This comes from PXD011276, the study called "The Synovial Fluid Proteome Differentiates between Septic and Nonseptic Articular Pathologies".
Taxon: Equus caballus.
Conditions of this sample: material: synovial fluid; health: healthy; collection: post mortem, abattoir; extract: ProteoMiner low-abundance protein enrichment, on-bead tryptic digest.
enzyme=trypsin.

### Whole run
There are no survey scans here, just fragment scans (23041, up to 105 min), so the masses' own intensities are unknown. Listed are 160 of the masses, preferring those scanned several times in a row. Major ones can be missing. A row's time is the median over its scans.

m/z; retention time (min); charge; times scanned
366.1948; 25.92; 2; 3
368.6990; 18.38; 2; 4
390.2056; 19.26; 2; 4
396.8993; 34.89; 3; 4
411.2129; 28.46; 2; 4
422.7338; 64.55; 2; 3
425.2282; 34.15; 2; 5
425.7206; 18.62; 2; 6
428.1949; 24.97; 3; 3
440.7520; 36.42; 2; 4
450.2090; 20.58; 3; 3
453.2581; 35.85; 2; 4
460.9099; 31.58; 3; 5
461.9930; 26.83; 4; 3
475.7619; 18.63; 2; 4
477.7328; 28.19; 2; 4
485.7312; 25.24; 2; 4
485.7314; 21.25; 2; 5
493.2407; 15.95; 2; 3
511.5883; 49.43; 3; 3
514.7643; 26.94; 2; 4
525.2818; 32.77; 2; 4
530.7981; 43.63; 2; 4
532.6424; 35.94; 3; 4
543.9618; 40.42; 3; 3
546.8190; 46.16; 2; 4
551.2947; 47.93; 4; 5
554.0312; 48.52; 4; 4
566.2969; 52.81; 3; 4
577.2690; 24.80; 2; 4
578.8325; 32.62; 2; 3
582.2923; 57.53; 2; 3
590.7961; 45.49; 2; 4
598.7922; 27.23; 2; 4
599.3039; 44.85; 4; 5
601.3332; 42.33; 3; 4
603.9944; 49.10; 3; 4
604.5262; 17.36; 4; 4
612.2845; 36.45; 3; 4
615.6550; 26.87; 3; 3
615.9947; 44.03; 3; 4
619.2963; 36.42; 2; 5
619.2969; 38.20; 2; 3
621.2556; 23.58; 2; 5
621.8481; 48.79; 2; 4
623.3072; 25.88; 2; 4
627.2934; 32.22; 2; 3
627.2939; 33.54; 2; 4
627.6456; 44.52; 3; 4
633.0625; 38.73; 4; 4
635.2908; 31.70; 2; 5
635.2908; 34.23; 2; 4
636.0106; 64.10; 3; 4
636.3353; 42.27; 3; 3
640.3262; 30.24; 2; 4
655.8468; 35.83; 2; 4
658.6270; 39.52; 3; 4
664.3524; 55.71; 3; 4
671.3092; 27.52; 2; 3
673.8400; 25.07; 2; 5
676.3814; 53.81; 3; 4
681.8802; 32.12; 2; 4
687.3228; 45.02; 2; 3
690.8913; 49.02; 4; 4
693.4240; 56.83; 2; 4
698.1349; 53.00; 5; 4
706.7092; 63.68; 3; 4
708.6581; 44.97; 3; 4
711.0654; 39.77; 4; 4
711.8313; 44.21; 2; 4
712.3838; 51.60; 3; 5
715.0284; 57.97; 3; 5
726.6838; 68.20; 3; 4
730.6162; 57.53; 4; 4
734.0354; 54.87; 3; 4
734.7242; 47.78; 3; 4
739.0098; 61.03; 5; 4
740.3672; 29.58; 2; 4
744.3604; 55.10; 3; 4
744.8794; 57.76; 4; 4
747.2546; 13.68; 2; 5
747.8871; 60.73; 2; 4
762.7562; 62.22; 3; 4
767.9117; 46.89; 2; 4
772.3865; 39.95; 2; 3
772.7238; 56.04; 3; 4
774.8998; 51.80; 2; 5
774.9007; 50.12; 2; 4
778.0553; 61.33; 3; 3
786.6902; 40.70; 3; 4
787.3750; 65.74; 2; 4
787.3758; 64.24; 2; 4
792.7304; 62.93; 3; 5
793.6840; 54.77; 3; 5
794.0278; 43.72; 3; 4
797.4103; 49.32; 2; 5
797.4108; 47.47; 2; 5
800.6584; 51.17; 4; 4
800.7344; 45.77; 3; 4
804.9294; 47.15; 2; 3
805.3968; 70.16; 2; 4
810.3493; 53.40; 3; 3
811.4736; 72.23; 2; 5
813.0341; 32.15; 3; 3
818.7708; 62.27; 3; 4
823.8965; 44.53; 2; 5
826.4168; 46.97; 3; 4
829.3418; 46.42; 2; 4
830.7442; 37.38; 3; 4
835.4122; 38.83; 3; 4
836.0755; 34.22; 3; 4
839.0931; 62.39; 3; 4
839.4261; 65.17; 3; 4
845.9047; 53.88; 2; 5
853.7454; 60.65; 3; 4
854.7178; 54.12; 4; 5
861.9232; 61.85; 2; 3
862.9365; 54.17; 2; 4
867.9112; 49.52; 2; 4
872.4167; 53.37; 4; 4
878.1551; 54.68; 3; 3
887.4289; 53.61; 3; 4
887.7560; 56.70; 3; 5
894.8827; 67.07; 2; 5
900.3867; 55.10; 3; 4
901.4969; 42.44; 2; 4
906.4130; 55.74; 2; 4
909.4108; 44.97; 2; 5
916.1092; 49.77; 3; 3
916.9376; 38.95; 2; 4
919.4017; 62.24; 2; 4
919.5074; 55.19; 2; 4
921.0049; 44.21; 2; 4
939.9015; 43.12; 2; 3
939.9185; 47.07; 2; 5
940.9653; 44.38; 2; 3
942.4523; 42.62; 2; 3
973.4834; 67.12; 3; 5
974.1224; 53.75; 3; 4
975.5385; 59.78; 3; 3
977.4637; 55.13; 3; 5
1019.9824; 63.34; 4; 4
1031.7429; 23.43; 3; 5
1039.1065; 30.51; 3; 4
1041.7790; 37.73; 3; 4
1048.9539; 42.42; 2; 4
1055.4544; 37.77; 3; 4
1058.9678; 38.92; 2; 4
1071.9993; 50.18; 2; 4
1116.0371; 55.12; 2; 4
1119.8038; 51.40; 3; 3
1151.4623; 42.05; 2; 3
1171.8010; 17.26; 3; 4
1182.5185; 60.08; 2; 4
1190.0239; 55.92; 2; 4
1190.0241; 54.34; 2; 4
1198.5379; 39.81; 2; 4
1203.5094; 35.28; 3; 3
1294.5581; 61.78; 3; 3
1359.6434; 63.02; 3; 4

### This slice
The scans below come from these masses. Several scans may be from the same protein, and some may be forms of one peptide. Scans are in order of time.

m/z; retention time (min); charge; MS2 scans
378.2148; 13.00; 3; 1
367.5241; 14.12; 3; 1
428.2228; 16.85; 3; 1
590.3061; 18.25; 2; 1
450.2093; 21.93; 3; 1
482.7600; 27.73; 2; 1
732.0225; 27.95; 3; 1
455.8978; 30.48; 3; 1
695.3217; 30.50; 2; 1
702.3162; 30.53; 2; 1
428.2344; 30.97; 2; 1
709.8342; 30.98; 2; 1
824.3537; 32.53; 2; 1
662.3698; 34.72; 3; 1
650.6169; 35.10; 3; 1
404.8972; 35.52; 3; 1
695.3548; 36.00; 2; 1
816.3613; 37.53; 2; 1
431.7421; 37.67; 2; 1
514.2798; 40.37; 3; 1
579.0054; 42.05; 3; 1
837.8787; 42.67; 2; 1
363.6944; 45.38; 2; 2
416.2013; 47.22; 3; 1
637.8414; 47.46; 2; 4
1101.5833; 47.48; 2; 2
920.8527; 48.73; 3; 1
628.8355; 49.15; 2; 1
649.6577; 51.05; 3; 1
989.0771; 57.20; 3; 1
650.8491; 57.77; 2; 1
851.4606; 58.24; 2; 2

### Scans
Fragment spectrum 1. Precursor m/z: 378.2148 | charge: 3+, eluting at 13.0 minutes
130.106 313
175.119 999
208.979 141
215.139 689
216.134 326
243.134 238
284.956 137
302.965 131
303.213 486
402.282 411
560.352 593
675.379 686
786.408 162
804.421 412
Leading candidate: SKIEDGTVKR
Confidence in the match: confident
Lower-ranked matches: -
Source protein: Aldo-keto reductase family 1 member C23-like protein (PGFS, Q6W8P9)
Assignments:
y1: 175.119
internal IE-CO: 215.139
b2: 216.134
internal IE: 243.134
y2: 303.213
y3: 402.282
y5: 560.352
y6: 675.379
y7-H2O: 786.408
y7: 804.421

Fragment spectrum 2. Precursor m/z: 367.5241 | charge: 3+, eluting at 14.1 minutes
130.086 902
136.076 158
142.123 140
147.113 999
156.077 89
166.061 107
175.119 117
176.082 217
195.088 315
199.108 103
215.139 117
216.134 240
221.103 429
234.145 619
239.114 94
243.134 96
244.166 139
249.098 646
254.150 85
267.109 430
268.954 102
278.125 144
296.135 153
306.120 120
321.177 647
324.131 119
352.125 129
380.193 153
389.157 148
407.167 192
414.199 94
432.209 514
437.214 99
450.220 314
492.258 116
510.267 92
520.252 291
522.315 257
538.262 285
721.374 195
Leading candidate: HELM[+15.9949]RPSSK
Confidence in the match: fairly confident
Lower-ranked matches: -
Source protein: [histone H3]-lysine(9) N-methyltransferase (EHMT1, A0A9L0S4R7)
Assignments:
y1-NH3: 130.086
y1: 147.113
internal EL-CO: 215.139
y2-H2O: 216.134
y2: 234.145
a2: 239.114
internal EL: 243.134
b2-H2O: 249.098
b2: 267.109
y3: 321.177
b3: 380.193

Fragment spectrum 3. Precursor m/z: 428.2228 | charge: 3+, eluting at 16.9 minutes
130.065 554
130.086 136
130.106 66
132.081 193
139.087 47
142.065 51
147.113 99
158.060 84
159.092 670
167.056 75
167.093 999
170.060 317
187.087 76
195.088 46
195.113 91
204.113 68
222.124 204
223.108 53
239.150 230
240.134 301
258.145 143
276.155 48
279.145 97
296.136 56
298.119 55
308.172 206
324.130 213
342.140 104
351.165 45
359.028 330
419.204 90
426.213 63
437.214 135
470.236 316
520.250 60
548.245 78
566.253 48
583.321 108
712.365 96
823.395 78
Leading candidate: QKWQELH[+57.0215]EK
Confidence in the match: leaning
Lower-ranked matches: -
Source protein: Apolipoprotein A-I (APOA1, A0A9L0RR06), if the peptide is right
Assignments:
y1-NH3: 130.086
y1: 147.113
Imm-W: 159.092
b3^2: 222.124
b2-H2O: 239.150
b2-NH3: 240.134
y2-H2O: 258.145
y2: 276.155
internal ELH[+57.0215]-H2O: 419.204
b3-NH3: 426.213
internal ELH[+57.0215]: 437.214
y3: 470.236
internal ELH[+57.0215]E: 566.253
y4: 583.321
y5: 712.365
y6-NH3: 823.395

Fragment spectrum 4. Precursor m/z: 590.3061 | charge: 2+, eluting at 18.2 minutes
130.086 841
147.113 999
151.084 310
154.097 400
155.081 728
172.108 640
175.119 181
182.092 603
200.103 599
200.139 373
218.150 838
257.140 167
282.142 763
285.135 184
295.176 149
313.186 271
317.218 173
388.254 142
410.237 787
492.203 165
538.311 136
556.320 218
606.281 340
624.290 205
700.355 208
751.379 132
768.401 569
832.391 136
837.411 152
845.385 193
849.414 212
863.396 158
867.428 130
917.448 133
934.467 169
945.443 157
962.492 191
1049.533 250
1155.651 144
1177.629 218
Leading candidate: QAISRPDAVAK, carrying an aluminium ion in place of three protons (+23.958 Da) at an undetermined site
Confidence in the match: fairly confident
Lower-ranked matches: -
Source protein: Ig mu chain C region (IGHM, A0A3Q2H908)
Assignments:
y1-NH3: 130.086
y1: 147.113
a2: 172.108
b2-H2O: 182.092
b2: 200.103
y2-H2O: 200.139
y2: 218.150
b3-H2O: 295.176
b3: 313.186
y3: 317.218
y4: 388.254
b5-H2O: 538.311
b5: 556.320
y6-H2O: 606.281
y6: 624.290
b8-H2O: 845.385
y8-H2O: 849.414
b8: 863.396
y8: 867.428
b9-NH3: 945.443
y9-H2O: 962.492

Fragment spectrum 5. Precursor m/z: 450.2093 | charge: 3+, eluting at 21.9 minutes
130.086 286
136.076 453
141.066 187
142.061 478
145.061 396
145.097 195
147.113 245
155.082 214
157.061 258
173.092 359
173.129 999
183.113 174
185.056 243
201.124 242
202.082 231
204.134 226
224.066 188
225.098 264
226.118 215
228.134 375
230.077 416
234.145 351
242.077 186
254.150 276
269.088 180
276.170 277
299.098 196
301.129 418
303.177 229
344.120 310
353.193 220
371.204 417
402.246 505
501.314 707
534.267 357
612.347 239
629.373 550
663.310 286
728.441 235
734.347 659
Leading candidate: [+57.0215]-DGGGASLAEYHSK
Confidence in the match: leaning
Lower-ranked matches: -
Source protein: Apolipoprotein A-I (APOA1, A0A9L0RR06), if the peptide is right
Assignments:
y1-NH3: 130.086
Imm-Y: 136.076
a1: 145.061
y1: 147.113
a2: 202.082
b2: 230.077
y2: 234.145
b3-H2O: 269.088
b4: 344.120
y3-H2O: 353.193
y3: 371.204
y4: 534.267
y5: 663.310
y6: 734.347

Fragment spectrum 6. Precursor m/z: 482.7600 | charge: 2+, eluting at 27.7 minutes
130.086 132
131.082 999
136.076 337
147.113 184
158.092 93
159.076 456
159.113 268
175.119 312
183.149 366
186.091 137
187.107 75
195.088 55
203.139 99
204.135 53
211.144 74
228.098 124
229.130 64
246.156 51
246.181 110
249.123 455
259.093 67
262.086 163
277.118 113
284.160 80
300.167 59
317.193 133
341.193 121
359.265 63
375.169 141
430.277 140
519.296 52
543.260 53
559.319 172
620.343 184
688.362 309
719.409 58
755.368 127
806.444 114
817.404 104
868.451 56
Leading candidate: SASVTC[+57.0215]LVK
Confidence in the match: confident
Lower-ranked matches: -
Source protein: Ig mu chain C region (IGHM, A0A3Q2H908)
Assignments:
y1-NH3: 130.086
a2: 131.082
y1: 147.113
b2: 159.076
b3-H2O: 228.098
y2: 246.181
y3: 359.265
internal TC[+57.0215]L: 375.169
y4: 519.296
y5: 620.343
y6: 719.409
y7: 806.444

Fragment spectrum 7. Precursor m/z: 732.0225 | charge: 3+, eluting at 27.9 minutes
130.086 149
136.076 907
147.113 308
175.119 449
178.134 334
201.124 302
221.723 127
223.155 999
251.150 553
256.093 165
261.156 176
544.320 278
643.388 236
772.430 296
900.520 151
Leading candidate: HIDSAYSYNNEKEVGQAIR
Confidence in the match: fairly confident
Lower-ranked matches: -
Source protein: Aldo-keto reductase family 1 member C23-like protein (PGFS, Q6W8P9)
Assignments:
Imm-Y: 136.076
y1: 175.119
a2: 223.155
b2: 251.150
y5: 544.320
y6: 643.388
y7: 772.430
y8: 900.520

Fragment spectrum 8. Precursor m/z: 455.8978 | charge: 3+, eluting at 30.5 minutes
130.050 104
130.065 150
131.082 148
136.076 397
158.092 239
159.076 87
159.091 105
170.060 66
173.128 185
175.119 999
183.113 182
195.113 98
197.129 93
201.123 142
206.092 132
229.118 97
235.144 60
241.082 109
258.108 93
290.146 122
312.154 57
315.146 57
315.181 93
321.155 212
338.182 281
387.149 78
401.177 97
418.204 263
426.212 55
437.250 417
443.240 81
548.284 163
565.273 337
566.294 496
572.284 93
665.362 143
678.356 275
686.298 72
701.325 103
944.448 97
Leading candidate: KWQEEVEVYR
Confidence in the match: confident
Lower-ranked matches: -
Source protein: Apolipoprotein A-I (APOA1, A0A9L0RR06)
Assignments:
Imm-Y: 136.076
b2^2: 158.092
Imm-W: 159.091
y1: 175.119
internal EV-CO: 201.123
internal EV: 229.118
internal QE: 258.108
internal WQ: 315.146
b2: 315.181
y2-NH3: 321.155
y2: 338.182
internal QEE: 387.149
b3-NH3: 426.212
y3: 437.250
b3: 443.240
y4-H2O: 548.284
y4: 566.294
b4: 572.284
y5: 665.362
b5: 701.325

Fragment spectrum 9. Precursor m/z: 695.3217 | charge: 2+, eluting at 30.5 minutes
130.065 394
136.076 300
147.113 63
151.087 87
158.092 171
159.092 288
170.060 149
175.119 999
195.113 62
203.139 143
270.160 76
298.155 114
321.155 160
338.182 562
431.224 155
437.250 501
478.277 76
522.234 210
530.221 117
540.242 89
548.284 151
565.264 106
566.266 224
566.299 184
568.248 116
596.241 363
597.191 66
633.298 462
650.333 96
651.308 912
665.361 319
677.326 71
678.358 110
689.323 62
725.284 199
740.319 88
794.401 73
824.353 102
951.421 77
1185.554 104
Compared with scan 8, the neutral mass is about 23.96 Da heavier. The peaks in common include that scan's y1, y2, y3, y4 and y5. Moved by the same mass: scan 8's b4 to 596.241, b5 to 725.284.
Leading candidate: KWQEEVEVYR + an aluminium ion in place of three protons (+23.958 Da) (site open)
Confidence in the match: fairly confident
Lower-ranked matches: -
Source protein: Apolipoprotein A-I (APOA1, A0A9L0RR06)
Assignments:
Imm-Y: 136.076
y1-NH3: 158.092
Imm-W: 159.092
y1: 175.119
b2-NH3: 298.155
y2-NH3: 321.155
y2: 338.182
y3: 437.250
y4-H2O: 548.284
y4: 566.299
a4: 568.248
b4: 596.241
internal WQE[+23.9581]E: 597.191
y5: 665.361
b5: 725.284
y6: 794.401
b6: 824.353

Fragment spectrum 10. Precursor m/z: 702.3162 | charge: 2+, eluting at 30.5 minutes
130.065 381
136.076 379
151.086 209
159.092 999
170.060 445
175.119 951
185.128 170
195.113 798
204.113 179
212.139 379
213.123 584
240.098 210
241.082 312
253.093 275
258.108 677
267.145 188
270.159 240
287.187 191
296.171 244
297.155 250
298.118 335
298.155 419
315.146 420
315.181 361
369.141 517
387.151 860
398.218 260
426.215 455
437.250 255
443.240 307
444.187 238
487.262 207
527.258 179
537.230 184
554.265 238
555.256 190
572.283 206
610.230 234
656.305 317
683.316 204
Relative to scan 8, the neutral mass is about 37.95 Da heavier. The peaks in common include scan 8's b2, b3, y1 and y3. Shifted by that mass: that scan's b4 to 610.230.
Leading candidate: KWQEEVEVYR and a calcium ion in place of two protons (+37.947 Da), position not fixed by the fragments
Confidence in the match: leaning
Lower-ranked matches: WKQEEVEVYR plus a calcium ion in place of two protons (+37.947 Da), site not determined [doubtful]
These differ by one swap of neighbours.
Source protein: Apolipoprotein A-I (APOA1, A0A9L0RR06), if the peptide is right
Assignments (top candidate):
Imm-Y: 136.076
Imm-W: 159.092
y1: 175.119
a2: 287.187
b2-NH3: 298.155
b2: 315.181
b3-NH3: 426.215
y3: 437.250
b3: 443.240
b4: 610.230

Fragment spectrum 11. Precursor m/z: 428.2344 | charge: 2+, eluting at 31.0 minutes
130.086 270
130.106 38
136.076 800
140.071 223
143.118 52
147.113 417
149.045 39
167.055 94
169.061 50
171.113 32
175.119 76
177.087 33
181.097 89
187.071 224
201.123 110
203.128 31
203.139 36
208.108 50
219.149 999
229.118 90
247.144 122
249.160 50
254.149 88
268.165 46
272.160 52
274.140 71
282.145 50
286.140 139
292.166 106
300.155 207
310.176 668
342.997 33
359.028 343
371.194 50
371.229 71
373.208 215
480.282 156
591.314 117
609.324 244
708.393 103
Leading candidate: FVEGIYK
Confidence in the match: fairly confident
Lower-ranked matches: FVEGLYK [doubtful]
I/L variants: identical fragment masses.
Source protein: Transthyretin (TTR, F6UL68)
Assignments (top candidate):
y1-NH3: 130.086
Imm-Y: 136.076
internal GI-CO: 143.118
y1: 147.113
internal EG-H2O: 169.061
internal GI: 171.113
internal EG: 187.071
internal VE-CO: 201.123
a2: 219.149
internal VE: 229.118
b2: 247.144
internal EGI-H2O: 282.145
internal VEG: 286.140
y2-H2O: 292.166
internal EGI: 300.155
y2: 310.176
y4: 480.282
y5-H2O: 591.314
y5: 609.324
y6: 708.393

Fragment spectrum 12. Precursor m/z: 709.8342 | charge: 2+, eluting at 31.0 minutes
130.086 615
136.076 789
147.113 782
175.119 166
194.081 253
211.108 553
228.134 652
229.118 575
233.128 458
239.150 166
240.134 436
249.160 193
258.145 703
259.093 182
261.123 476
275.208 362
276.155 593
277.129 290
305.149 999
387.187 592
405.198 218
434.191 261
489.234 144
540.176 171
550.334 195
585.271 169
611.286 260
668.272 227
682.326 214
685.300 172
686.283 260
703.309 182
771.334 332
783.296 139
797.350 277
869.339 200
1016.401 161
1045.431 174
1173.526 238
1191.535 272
Leading candidate: VQPYLDDFQKK, carrying a calcium ion in place of two protons (+37.947 Da) at an undetermined site
Confidence in the match: fairly confident
Lower-ranked matches: -
Source protein: Apolipoprotein A-I (APOA1, A0A9L0RR06)
Assignments:
y1-NH3: 130.086
Imm-Y: 136.076
y1: 147.113
b2-NH3: 211.108
b2: 228.134
y2: 275.208
internal PYLD: 489.234
y4: 550.334
y5-H2O: 685.300
y5-NH3: 686.283
y5: 703.309
b7: 869.339
b8: 1016.401
y9-H2O: 1173.526
y9: 1191.535

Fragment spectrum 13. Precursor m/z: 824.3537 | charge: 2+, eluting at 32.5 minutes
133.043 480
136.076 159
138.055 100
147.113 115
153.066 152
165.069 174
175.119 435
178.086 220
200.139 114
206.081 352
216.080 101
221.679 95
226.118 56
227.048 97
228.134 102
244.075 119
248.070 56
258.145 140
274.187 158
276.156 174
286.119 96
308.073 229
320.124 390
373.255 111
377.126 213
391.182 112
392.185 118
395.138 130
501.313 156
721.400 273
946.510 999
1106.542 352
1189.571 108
Leading candidate: FSC[+57.0215]M[+15.9949]C[+57.0215]PQGYQVVR
Confidence in the match: fairly confident
Lower-ranked matches: -
Source protein: EGF-containing fibulin-like extracellular matrix protein 1 (EFEMP1, F6PVG3)
Assignments:
Imm-C(cam): 133.043
Imm-Y: 136.076
y1: 175.119
internal QV-CO: 200.139
internal PQ: 226.118
internal QV: 228.134
internal SC[+57.0215]: 248.070
y2: 274.187
internal C[+57.0215]M[+15.9949]: 308.073
y3: 373.255
b3-H2O: 377.126
b3: 395.138
y4: 501.313
y6: 721.400
y8: 946.510
y9: 1106.542
y10-CH4SO: 1189.571

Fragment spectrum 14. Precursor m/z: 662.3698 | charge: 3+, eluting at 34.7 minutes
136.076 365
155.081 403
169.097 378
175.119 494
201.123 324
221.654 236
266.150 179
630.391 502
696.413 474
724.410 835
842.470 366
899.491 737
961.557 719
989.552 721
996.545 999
Leading candidate: LQSRPAAPPAPGPDQLTLR
Confidence in the match: fairly confident
Lower-ranked matches: -
Source protein: Synaptic vesicle membrane protein VAT-1 homolog (VAT1, F6XC16)
Assignments:
internal PG: 155.081
internal PA: 169.097
y1: 175.119
internal APP: 266.150
y5: 630.391
a7: 696.413
b7: 724.410
y7: 842.470
y8: 899.491
a10: 961.557
b10: 989.552
y9: 996.545

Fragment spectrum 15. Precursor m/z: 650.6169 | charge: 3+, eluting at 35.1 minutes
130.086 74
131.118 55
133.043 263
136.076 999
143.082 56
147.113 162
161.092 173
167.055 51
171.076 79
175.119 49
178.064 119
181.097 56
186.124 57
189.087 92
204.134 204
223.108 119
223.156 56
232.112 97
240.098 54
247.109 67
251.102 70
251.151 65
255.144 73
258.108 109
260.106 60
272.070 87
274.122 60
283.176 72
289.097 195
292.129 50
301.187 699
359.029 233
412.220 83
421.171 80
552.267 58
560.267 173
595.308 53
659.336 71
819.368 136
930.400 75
Leading candidate: no confident match

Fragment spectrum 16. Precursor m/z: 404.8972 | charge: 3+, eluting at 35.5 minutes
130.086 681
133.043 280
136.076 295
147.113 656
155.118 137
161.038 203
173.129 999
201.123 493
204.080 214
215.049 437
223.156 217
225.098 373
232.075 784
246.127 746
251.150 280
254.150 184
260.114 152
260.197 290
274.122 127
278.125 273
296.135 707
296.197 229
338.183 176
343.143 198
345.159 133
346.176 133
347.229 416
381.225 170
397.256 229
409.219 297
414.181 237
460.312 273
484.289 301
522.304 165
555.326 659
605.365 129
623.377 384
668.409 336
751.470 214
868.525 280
Leading candidate: AC[+57.0215]ISLLASHLK
Confidence in the match: confident
Lower-ranked matches: -
Source protein: Adenine phosphoribosyltransferase (APRT, F6RHD5)
Assignments:
y1-NH3: 130.086
Imm-C(cam): 133.043
y1: 147.113
a2: 204.080
b2: 232.075
y2: 260.197
internal ASH-H2O: 278.125
internal ASH: 296.135
internal SHL: 338.183
b3: 345.159
y3: 397.256
internal LASH: 409.219
b4-H2O: 414.181
y4: 484.289
y5: 555.326
y6: 668.409
y8: 868.525

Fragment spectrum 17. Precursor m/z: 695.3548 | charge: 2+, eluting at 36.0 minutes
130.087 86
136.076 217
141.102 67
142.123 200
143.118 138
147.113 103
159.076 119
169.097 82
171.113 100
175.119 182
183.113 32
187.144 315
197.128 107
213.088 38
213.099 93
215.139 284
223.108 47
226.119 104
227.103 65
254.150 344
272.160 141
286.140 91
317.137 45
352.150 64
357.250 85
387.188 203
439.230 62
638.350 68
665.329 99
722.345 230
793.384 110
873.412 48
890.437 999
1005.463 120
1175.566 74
Leading candidate: ITGLDPAGPEYTR
Confidence in the match: confident
Lower-ranked matches: -
Source protein: Phospholipase A1 member A (ADPRH, A0A5F5PL39)
Assignments:
Imm-Y: 136.076
internal PA-CO: 141.102
internal GL-CO: 143.118
internal TG: 159.076
internal PA: 169.097
internal GL: 171.113
y1: 175.119
a2: 187.144
b2-H2O: 197.128
internal DP: 213.088
b2: 215.139
internal PAG: 226.119
internal PE: 227.103
b3-H2O: 254.150
b3: 272.160
internal GLD: 286.140
internal TGLD: 387.188
y3: 439.230
y5: 665.329
y6: 722.345
y7: 793.384
y8-NH3: 873.412
y8: 890.437
y9: 1005.463
y11: 1175.566

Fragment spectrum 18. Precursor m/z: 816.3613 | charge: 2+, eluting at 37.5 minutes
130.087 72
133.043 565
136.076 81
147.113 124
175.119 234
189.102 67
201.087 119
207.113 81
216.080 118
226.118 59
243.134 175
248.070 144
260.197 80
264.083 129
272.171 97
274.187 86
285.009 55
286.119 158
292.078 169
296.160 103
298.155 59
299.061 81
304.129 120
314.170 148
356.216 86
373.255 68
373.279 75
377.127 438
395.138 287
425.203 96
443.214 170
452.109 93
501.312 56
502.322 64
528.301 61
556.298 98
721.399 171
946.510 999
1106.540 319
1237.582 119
Relative to scan 13, the neutral mass is about 15.98 Da lighter. The peaks in common include that scan's b3, y1, y2, y3, y4, y6, y8 and y9.
Leading candidate: FSC[+57.0215]MC[+57.0215]PQGYQVVR
Confidence in the match: confident
Lower-ranked matches: -
Source protein: EGF-containing fibulin-like extracellular matrix protein 1 (EFEMP1, F6PVG3)
Assignments:
Imm-C(cam): 133.043
Imm-Y: 136.076
y1: 175.119
a2: 207.113
internal PQ: 226.118
internal SC[+57.0215]: 248.070
internal C[+57.0215]M-CO: 264.083
y2: 274.187
internal C[+57.0215]M: 292.078
y3: 373.255
b3-H2O: 377.127
b3: 395.138
internal C[+57.0215]MC[+57.0215]: 452.109
y4: 501.312
y6: 721.399
y8: 946.510
y9: 1106.540
y10: 1237.582

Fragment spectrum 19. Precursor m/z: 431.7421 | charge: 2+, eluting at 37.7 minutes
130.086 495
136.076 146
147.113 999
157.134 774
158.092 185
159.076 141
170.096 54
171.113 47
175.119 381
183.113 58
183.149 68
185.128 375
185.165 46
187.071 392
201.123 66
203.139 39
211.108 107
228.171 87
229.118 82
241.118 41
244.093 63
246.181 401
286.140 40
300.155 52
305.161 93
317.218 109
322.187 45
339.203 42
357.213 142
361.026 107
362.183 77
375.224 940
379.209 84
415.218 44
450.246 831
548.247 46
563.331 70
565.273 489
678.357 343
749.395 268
Leading candidate: LAIDAGFR
Confidence in the match: confident
Lower-ranked matches: -
Source protein: Aldo-keto reductase family 1 member C23-like protein (PGFS, Q6W8P9)
Assignments:
a2: 157.134
y1-NH3: 158.092
internal DA-CO: 159.076
y1: 175.119
b2: 185.128
internal DA: 187.071
internal ID-CO: 201.123
internal ID: 229.118
internal DAG: 244.093
internal AID: 300.155
y2-NH3: 305.161
y2: 322.187
y3-NH3: 362.183
y3: 379.209
y4: 450.246
y5-NH3: 548.247
y5: 565.273
y6: 678.357
y7: 749.395

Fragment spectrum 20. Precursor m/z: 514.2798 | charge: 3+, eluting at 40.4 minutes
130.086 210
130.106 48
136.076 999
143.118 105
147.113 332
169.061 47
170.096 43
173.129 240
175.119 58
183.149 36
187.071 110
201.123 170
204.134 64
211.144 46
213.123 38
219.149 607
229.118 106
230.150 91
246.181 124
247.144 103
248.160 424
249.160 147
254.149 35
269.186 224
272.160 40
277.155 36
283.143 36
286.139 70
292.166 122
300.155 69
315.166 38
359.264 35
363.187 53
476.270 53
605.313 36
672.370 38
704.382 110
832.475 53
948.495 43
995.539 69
Relative to scan 11, this peptide measures about 685.36 Da heavier. Recurring here: scan 11's b2 and y1. Moved by the same mass: scan 11's y2 to 995.539 (y8 here).
Leading candidate: FVEGIYKVELDTK
Confidence in the match: fairly confident
Lower-ranked matches: FVEGLYKVELDTK [doubtful]
I/L variants: identical fragment masses.
Source protein: Transthyretin (TTR, F6UL68)
Assignments (top candidate):
y1-NH3: 130.086
Imm-Y: 136.076
y1: 147.113
internal EG-H2O: 169.061
internal EG: 187.071
internal VE-CO: 201.123
a2: 219.149
internal VE: 229.118
y2-H2O: 230.150
b2: 247.144
y2: 248.160
internal IY-CO: 249.160
internal IY: 277.155
internal VEG: 286.139
internal YK: 292.166
internal EGI: 300.155
y3: 363.187
y4: 476.270
y5: 605.313
y6: 704.382
y7: 832.475
y8: 995.539

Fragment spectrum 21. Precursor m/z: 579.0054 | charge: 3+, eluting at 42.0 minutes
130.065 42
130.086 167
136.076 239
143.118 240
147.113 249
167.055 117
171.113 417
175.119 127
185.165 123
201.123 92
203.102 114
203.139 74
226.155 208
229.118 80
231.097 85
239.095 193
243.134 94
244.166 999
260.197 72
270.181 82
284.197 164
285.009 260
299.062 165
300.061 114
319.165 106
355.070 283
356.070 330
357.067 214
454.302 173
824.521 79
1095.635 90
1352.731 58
Leading candidate: IGLVEQDGVKIEPLPK
Confidence in the match: confident
Lower-ranked matches: -
Source protein: Phospholipase A1 member A (ADPRH, A0A5F5PL39)
Assignments:
y1-NH3: 130.086
a2: 143.118
y1: 147.113
b2: 171.113
internal VE-CO: 201.123
y2-H2O: 226.155
internal VE: 229.118
internal IE: 243.134
y2: 244.166
internal GLV: 270.181
b3: 284.197
y4: 454.302
y7: 824.521
y10: 1095.635
y12: 1352.731

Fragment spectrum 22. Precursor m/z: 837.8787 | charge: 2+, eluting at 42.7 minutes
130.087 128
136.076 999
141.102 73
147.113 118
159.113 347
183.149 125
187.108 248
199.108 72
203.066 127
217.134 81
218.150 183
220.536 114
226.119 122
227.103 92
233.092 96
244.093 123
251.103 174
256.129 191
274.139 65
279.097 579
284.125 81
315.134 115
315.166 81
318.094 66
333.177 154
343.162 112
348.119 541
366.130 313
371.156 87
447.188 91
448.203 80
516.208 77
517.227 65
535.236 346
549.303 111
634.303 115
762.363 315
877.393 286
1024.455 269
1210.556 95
Leading candidate: YDSVSVFN[+0.9840]GAVSDDAK
Confidence in the match: confident
Lower-ranked matches: -
Source protein: Procollagen C-endopeptidase enhancer (PCOLCE, F6WZ69)
Assignments:
y1-NH3: 130.087
Imm-Y: 136.076
y1: 147.113
internal SV-CO: 159.113
internal SV: 187.108
internal DS: 203.066
y2: 218.150
internal N[+0.9840]GA: 244.093
a2: 251.103
internal SVS-H2O: 256.129
internal SVS: 274.139
b2: 279.097
y3-H2O: 315.166
internal SDD: 318.094
y3: 333.177
internal N[+0.9840]GAV: 343.162
b3-H2O: 348.119
b3: 366.130
b4-H2O: 447.188
y4: 448.203
y5-H2O: 517.227
y5: 535.236
y6: 634.303
y8: 762.363
y9: 877.393
y10: 1024.455
y12: 1210.556

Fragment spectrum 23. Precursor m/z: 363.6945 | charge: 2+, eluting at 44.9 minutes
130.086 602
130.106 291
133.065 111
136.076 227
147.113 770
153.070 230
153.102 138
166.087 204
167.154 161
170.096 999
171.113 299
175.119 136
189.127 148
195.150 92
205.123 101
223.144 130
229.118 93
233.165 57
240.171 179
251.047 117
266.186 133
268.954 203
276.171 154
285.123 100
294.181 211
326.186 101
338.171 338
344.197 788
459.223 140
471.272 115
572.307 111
Leading candidate: no peptide assigned

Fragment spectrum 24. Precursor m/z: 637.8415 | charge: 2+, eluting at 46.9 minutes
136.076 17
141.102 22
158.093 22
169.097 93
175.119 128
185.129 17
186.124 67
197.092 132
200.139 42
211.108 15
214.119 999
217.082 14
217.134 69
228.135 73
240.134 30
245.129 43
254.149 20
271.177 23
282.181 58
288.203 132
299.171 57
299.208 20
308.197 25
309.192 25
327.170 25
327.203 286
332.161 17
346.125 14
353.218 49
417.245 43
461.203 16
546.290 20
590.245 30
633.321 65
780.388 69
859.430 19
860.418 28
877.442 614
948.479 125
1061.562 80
Leading candidate: VNLAPFSEELR
Confidence in the match: confident
Lower-ranked matches: -
Source protein: Apolipoprotein A-I (APOA1, A0A9L0RR06)
Assignments:
internal AP-CO: 141.102
y1-NH3: 158.093
internal AP: 169.097
y1: 175.119
internal LA: 185.129
a2: 186.124
b2-NH3: 197.092
internal NL-CO: 200.139
b2: 214.119
internal SE: 217.082
internal PF-CO: 217.134
internal NL: 228.135
internal PF: 245.129
y2-NH3: 271.177
internal LAP: 282.181
y2: 288.203
internal NLA: 299.171
a3: 299.208
b3-H2O: 309.192
b3: 327.203
internal PFS: 332.161
internal SEE: 346.125
y3: 417.245
internal PFSE: 461.203
y4: 546.290
internal PFSEE: 590.245
y5: 633.321
y6: 780.388
y7-H2O: 859.430
y7-NH3: 860.418
y7: 877.442
y8: 948.479
y9: 1061.562

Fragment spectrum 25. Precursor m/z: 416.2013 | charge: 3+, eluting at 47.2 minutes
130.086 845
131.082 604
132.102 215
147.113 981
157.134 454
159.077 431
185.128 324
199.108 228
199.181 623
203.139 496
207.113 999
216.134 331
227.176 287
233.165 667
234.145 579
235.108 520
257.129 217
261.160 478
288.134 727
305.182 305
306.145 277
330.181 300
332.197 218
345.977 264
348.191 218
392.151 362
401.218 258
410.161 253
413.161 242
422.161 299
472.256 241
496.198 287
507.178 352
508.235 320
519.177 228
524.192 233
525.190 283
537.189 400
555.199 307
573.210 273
Leading candidate: ASFLAAIDEASK + an aluminium ion in place of three protons (+23.958 Da) (site open)
Confidence in the match: fairly confident
Lower-ranked matches: -
Source protein: Apolipoprotein A-I (APOA1, A0A9L0RR06)
Assignments:
y1-NH3: 130.086
a2: 131.082
y1: 147.113
b2: 159.077
y2-H2O: 216.134
y2: 234.145
b3-H2O: 288.134
y3: 305.182
b3: 306.145
internal SFL-H2O: 330.181
internal FLA: 332.197
internal SFL: 348.191
b4-H2O: 401.218
b5-H2O: 472.256
y5-H2O: 555.199
y5: 573.210

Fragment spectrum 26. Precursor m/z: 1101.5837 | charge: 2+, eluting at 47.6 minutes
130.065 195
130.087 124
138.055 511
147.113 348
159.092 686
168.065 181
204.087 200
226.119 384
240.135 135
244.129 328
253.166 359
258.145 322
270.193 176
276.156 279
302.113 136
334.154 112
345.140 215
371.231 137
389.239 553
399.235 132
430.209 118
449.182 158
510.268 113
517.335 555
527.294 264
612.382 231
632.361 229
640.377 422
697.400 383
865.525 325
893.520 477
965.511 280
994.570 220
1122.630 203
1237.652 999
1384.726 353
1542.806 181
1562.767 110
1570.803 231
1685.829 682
Leading candidate: LREQLGPVTQDFWDKLEK
Confidence in the match: confident
Lower-ranked matches: -
Source protein: Apolipoprotein A-I (APOA1, A0A9L0RR06)
Assignments:
y1-NH3: 130.087
y1: 147.113
Imm-W: 159.092
internal DK: 244.129
b2-NH3: 253.166
y2-H2O: 258.145
b2: 270.193
y2: 276.156
internal WD: 302.113
internal FW: 334.154
internal TQD: 345.140
y3-H2O: 371.231
y3: 389.239
b3: 399.235
internal WDK: 430.209
internal DFW: 449.182
b4-NH3: 510.268
y4: 517.335
b4: 527.294
a5: 612.382
y5: 632.361
b5: 640.377
b6: 697.400
a8: 865.525
b8: 893.520
y7: 965.511
b9: 994.570
b10: 1122.630
b11: 1237.652
b12: 1384.726
a13: 1542.806
b13: 1570.803
b14: 1685.829

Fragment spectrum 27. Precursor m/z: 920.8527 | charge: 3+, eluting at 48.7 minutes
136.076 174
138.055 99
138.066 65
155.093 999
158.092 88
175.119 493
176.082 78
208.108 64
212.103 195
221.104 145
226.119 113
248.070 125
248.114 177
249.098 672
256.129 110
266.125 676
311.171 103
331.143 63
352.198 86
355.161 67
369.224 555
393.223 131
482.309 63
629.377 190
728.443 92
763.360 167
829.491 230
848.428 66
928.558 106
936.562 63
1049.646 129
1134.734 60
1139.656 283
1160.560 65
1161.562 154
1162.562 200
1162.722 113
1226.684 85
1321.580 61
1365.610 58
Leading candidate: KVEVRPQVLIQDESPNVTVFIPPR
Confidence in the match: confident
Lower-ranked matches: -
Source protein: Ig mu chain C region (IGHM, A0A3Q2H908)
Assignments:
y1-NH3: 158.092
y1: 175.119
internal PNV: 311.171
y3-NH3: 352.198
y3: 369.224
y4: 482.309
y5: 629.377
y6: 728.443
y7: 829.491
y8: 928.558
b8: 936.562
b9: 1049.646
a10: 1134.734
y10: 1139.656
b10: 1162.722
y11: 1226.684

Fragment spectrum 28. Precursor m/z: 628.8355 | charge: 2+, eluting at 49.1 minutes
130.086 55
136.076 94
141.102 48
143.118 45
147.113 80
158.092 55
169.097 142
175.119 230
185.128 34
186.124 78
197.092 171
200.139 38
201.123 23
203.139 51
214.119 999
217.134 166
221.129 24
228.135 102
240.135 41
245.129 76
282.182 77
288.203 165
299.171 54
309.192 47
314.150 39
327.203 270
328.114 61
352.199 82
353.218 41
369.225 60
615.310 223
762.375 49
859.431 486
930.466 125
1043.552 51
Leading candidate: VNLAPFS[-18.0106]EELR
Confidence in the match: doubtful
Lower-ranked matches: VNLAPFSE[-18.0106]ELR [doubtful]; VNLAPFSEE[-18.0106]LR [doubtful]
The fragments leave the site open.
Source protein: Apolipoprotein A-I (APOA1, A0A9L0RR06)
Assignments (top candidate):
internal AP-CO: 141.102
y1-NH3: 158.092
internal AP: 169.097
y1: 175.119
internal LA: 185.128
a2: 186.124
b2-NH3: 197.092
internal NL-CO: 200.139
b2: 214.119
internal PF-CO: 217.134
internal NL: 228.135
internal PF: 245.129
internal LAP: 282.182
y2: 288.203
internal NLA: 299.171
b3-H2O: 309.192
internal PFS[-18.0106]: 314.150
b3: 327.203
internal S[-18.0106]EE: 328.114
y5: 615.310
y6: 762.375
y7: 859.431
y8: 930.466
y9: 1043.552

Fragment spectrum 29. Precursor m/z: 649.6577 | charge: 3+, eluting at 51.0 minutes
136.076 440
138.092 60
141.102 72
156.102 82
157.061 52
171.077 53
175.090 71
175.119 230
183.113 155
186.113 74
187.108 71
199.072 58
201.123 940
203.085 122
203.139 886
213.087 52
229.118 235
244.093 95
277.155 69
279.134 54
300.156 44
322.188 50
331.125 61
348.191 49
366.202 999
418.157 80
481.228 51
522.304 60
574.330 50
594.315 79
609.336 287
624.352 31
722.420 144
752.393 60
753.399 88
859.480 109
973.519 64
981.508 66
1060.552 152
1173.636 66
Leading candidate: DLQSSDQLSNHISSLFR
Confidence in the match: confident
Lower-ranked matches: -
Source protein: Glucose-6-phosphate 1-dehydrogenase (G6PD, F7DMG5)
Assignments:
y1: 175.119
a2: 201.123
b2: 229.118
y2: 322.188
internal SDQ: 331.125
internal SLF: 348.191
internal QSSD: 418.157
y4: 522.304
y5: 609.336
y6: 722.420
y7: 859.480
y8: 973.519
y9: 1060.552
y10: 1173.636

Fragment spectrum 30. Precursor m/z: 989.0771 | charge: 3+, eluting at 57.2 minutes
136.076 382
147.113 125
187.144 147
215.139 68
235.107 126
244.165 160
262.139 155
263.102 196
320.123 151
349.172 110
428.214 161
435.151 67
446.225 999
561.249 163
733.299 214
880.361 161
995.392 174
Leading candidate: SN[+0.9840]SSYLGSDEM[+15.9949]GSGDELPC[+57.0215]DMRIPSDK with an M+1 precursor
Confidence in the match: tentative
Lower-ranked matches: -
Source protein: Phosphatidylinositol 3,4,5-trisphosphate-dependent Rac exchanger 1 protein (PREX1, F7BZV9), if the peptide is right
Assignments:
Imm-Y: 136.076
y1: 147.113
y2: 262.139
y3: 349.172
y4-H2O: 428.214
y4: 446.225

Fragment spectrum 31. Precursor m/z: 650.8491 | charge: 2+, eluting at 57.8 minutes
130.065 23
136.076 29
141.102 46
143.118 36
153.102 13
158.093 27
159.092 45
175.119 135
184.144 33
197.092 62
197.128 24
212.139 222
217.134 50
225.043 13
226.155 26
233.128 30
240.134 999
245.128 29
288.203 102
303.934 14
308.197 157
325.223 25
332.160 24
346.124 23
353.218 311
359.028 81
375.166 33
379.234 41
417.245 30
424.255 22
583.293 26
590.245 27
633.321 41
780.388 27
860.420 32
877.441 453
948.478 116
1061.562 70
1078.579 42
Compared with scan 24, this peptide measures about 26.02 Da heavier. Recurring here: that scan's y1, y2, y3, y5, y6, y7, y8 and y9. Moved by the same mass: that scan's b2 to 240.134, b3 to 353.218.
Leading candidate: [+26.0157]-VNLAPFSEELR
Confidence in the match: fairly confident
Lower-ranked matches: -
Source protein: Apolipoprotein A-I (APOA1, A0A9L0RR06)
Assignments:
y1-NH3: 158.093
y1: 175.119
a2: 212.139
internal PF-CO: 217.134
b2: 240.134
internal PF: 245.128
y2: 288.203
a3: 325.223
internal PFS: 332.160
internal SEE: 346.124
b3: 353.218
y3: 417.245
b4: 424.255
internal PFSEE: 590.245
y5: 633.321
y6: 780.388
y7-NH3: 860.420
y7: 877.441
y8: 948.478
y9: 1061.562

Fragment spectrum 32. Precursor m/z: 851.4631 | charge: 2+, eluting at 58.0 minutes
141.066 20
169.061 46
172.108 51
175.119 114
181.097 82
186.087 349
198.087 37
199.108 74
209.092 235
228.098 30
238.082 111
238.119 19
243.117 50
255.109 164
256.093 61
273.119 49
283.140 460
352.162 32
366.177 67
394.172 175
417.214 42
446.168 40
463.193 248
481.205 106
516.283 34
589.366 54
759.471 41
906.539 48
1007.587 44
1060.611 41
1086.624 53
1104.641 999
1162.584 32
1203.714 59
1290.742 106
Leading candidate: EPGQSVPTFAVTSLLR
Confidence in the match: confident
Lower-ranked matches: -
Source protein: Ig-like domain-containing protein (H9GZV1)
Assignments:
y1: 175.119
internal GQ: 186.087
a2: 199.108
b2-H2O: 209.092
internal GQS-H2O: 255.109
internal GQS: 273.119
internal PGQ: 283.140
b4-H2O: 394.172
internal PTFA: 417.214
b5-H2O: 481.205
internal PTFAV: 516.283
y5: 589.366
y7: 759.471
y8: 906.539
y9: 1007.587
y10-H2O: 1086.624
y10: 1104.641
y11: 1203.714
y12: 1290.742

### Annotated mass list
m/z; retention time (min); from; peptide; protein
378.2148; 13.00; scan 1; SKIEDGTVKR; PGFS
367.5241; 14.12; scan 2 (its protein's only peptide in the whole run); HELM[+15.9949]RPSSK; EHMT1 (rests on one peptide)
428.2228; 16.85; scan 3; QKWQELH[+57.0215]EK (uncertain); APOA1, if the peptide is right
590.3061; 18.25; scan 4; QAISRPDAVAK, carrying an aluminium ion in place of three protons (+23.958 Da) at an undetermined site; IGHM
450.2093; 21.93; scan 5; [+57.0215]-DGGGASLAEYHSK (uncertain); APOA1, if the peptide is right
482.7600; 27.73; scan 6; SASVTC[+57.0215]LVK; IGHM
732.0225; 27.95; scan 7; HIDSAYSYNNEKEVGQAIR; PGFS
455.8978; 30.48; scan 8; KWQEEVEVYR; APOA1
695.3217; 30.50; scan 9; KWQEEVEVYR with an aluminium ion in place of three protons (+23.958 Da) (unlocalised); APOA1
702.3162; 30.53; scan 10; KWQEEVEVYR + a calcium ion in place of two protons (+37.947 Da) (site open) (uncertain); APOA1, if the peptide is right
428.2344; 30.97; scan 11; FVEGIYK; TTR
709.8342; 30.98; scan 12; VQPYLDDFQKK, carrying a calcium ion in place of two protons (+37.947 Da) at an undetermined site; APOA1
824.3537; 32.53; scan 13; FSC[+57.0215]M[+15.9949]C[+57.0215]PQGYQVVR; EFEMP1
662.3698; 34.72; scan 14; LQSRPAAPPAPGPDQLTLR; VAT1
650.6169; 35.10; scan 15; unassigned; -
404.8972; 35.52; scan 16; AC[+57.0215]ISLLASHLK; APRT
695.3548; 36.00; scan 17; ITGLDPAGPEYTR; ADPRH
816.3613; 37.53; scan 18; FSC[+57.0215]MC[+57.0215]PQGYQVVR; EFEMP1
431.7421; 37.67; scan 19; LAIDAGFR; PGFS
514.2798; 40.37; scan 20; FVEGIYKVELDTK; TTR
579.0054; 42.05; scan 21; IGLVEQDGVKIEPLPK; ADPRH
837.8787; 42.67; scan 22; YDSVSVFN[+0.9840]GAVSDDAK; PCOLCE
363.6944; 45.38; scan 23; unassigned; -
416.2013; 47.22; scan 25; ASFLAAIDEASK and an aluminium ion in place of three protons (+23.958 Da), position not fixed by the fragments; APOA1
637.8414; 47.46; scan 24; VNLAPFSEELR; APOA1
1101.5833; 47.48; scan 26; LREQLGPVTQDFWDKLEK; APOA1
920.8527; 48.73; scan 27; KVEVRPQVLIQDESPNVTVFIPPR; IGHM
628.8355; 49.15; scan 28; VNLAPFS[-18.0106]EELR (site uncertain); APOA1
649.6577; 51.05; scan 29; DLQSSDQLSNHISSLFR; G6PD
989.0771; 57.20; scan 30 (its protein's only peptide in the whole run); SN[+0.9840]SSYLGSDEM[+15.9949]GSGDELPC[+57.0215]DMRIPSDK with an M+1 precursor (uncertain); PREX1, if the peptide is right (rests on one peptide)
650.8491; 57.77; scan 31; [+26.0157]-VNLAPFSEELR; APOA1
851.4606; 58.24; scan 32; EPGQSVPTFAVTSLLR; Ig-like domain-containing protein (H9GZV1)

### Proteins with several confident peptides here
- Scans 1, 7 and 19: 3 peptides of Aldo-keto reductase family 1 member C23-like protein (PGFS, Q6W8P9). These scans cover residues 40-76 of its 323 residues.
- Scans 4, 6 and 27: 3 peptides of Ig mu chain C region (IGHM, A0A3Q2H908). These scans cover residues 223-246, 443-453 and 473-481 of its 601 residues.
- Scans 8, 9, 12, 24, 25, 26, 28 and 31: 5 peptides of Apolipoprotein A-I (APOA1, A0A9L0RR06). These scans cover residues 83-100, 120-139, 169-179 and 235-246 of its 251 residues. Scans 3, 5 and 10 may belong here too.
- Scans 11 and 20: 2 peptides of Transthyretin (TTR, F6UL68). These scans cover residues 84-96 of its 147 residues.
- Scans 17 and 21: 2 peptides of Phospholipase A1 member A (ADPRH, A0A5F5PL39). These scans cover residues 186-198 and 307-322 of its 512 residues.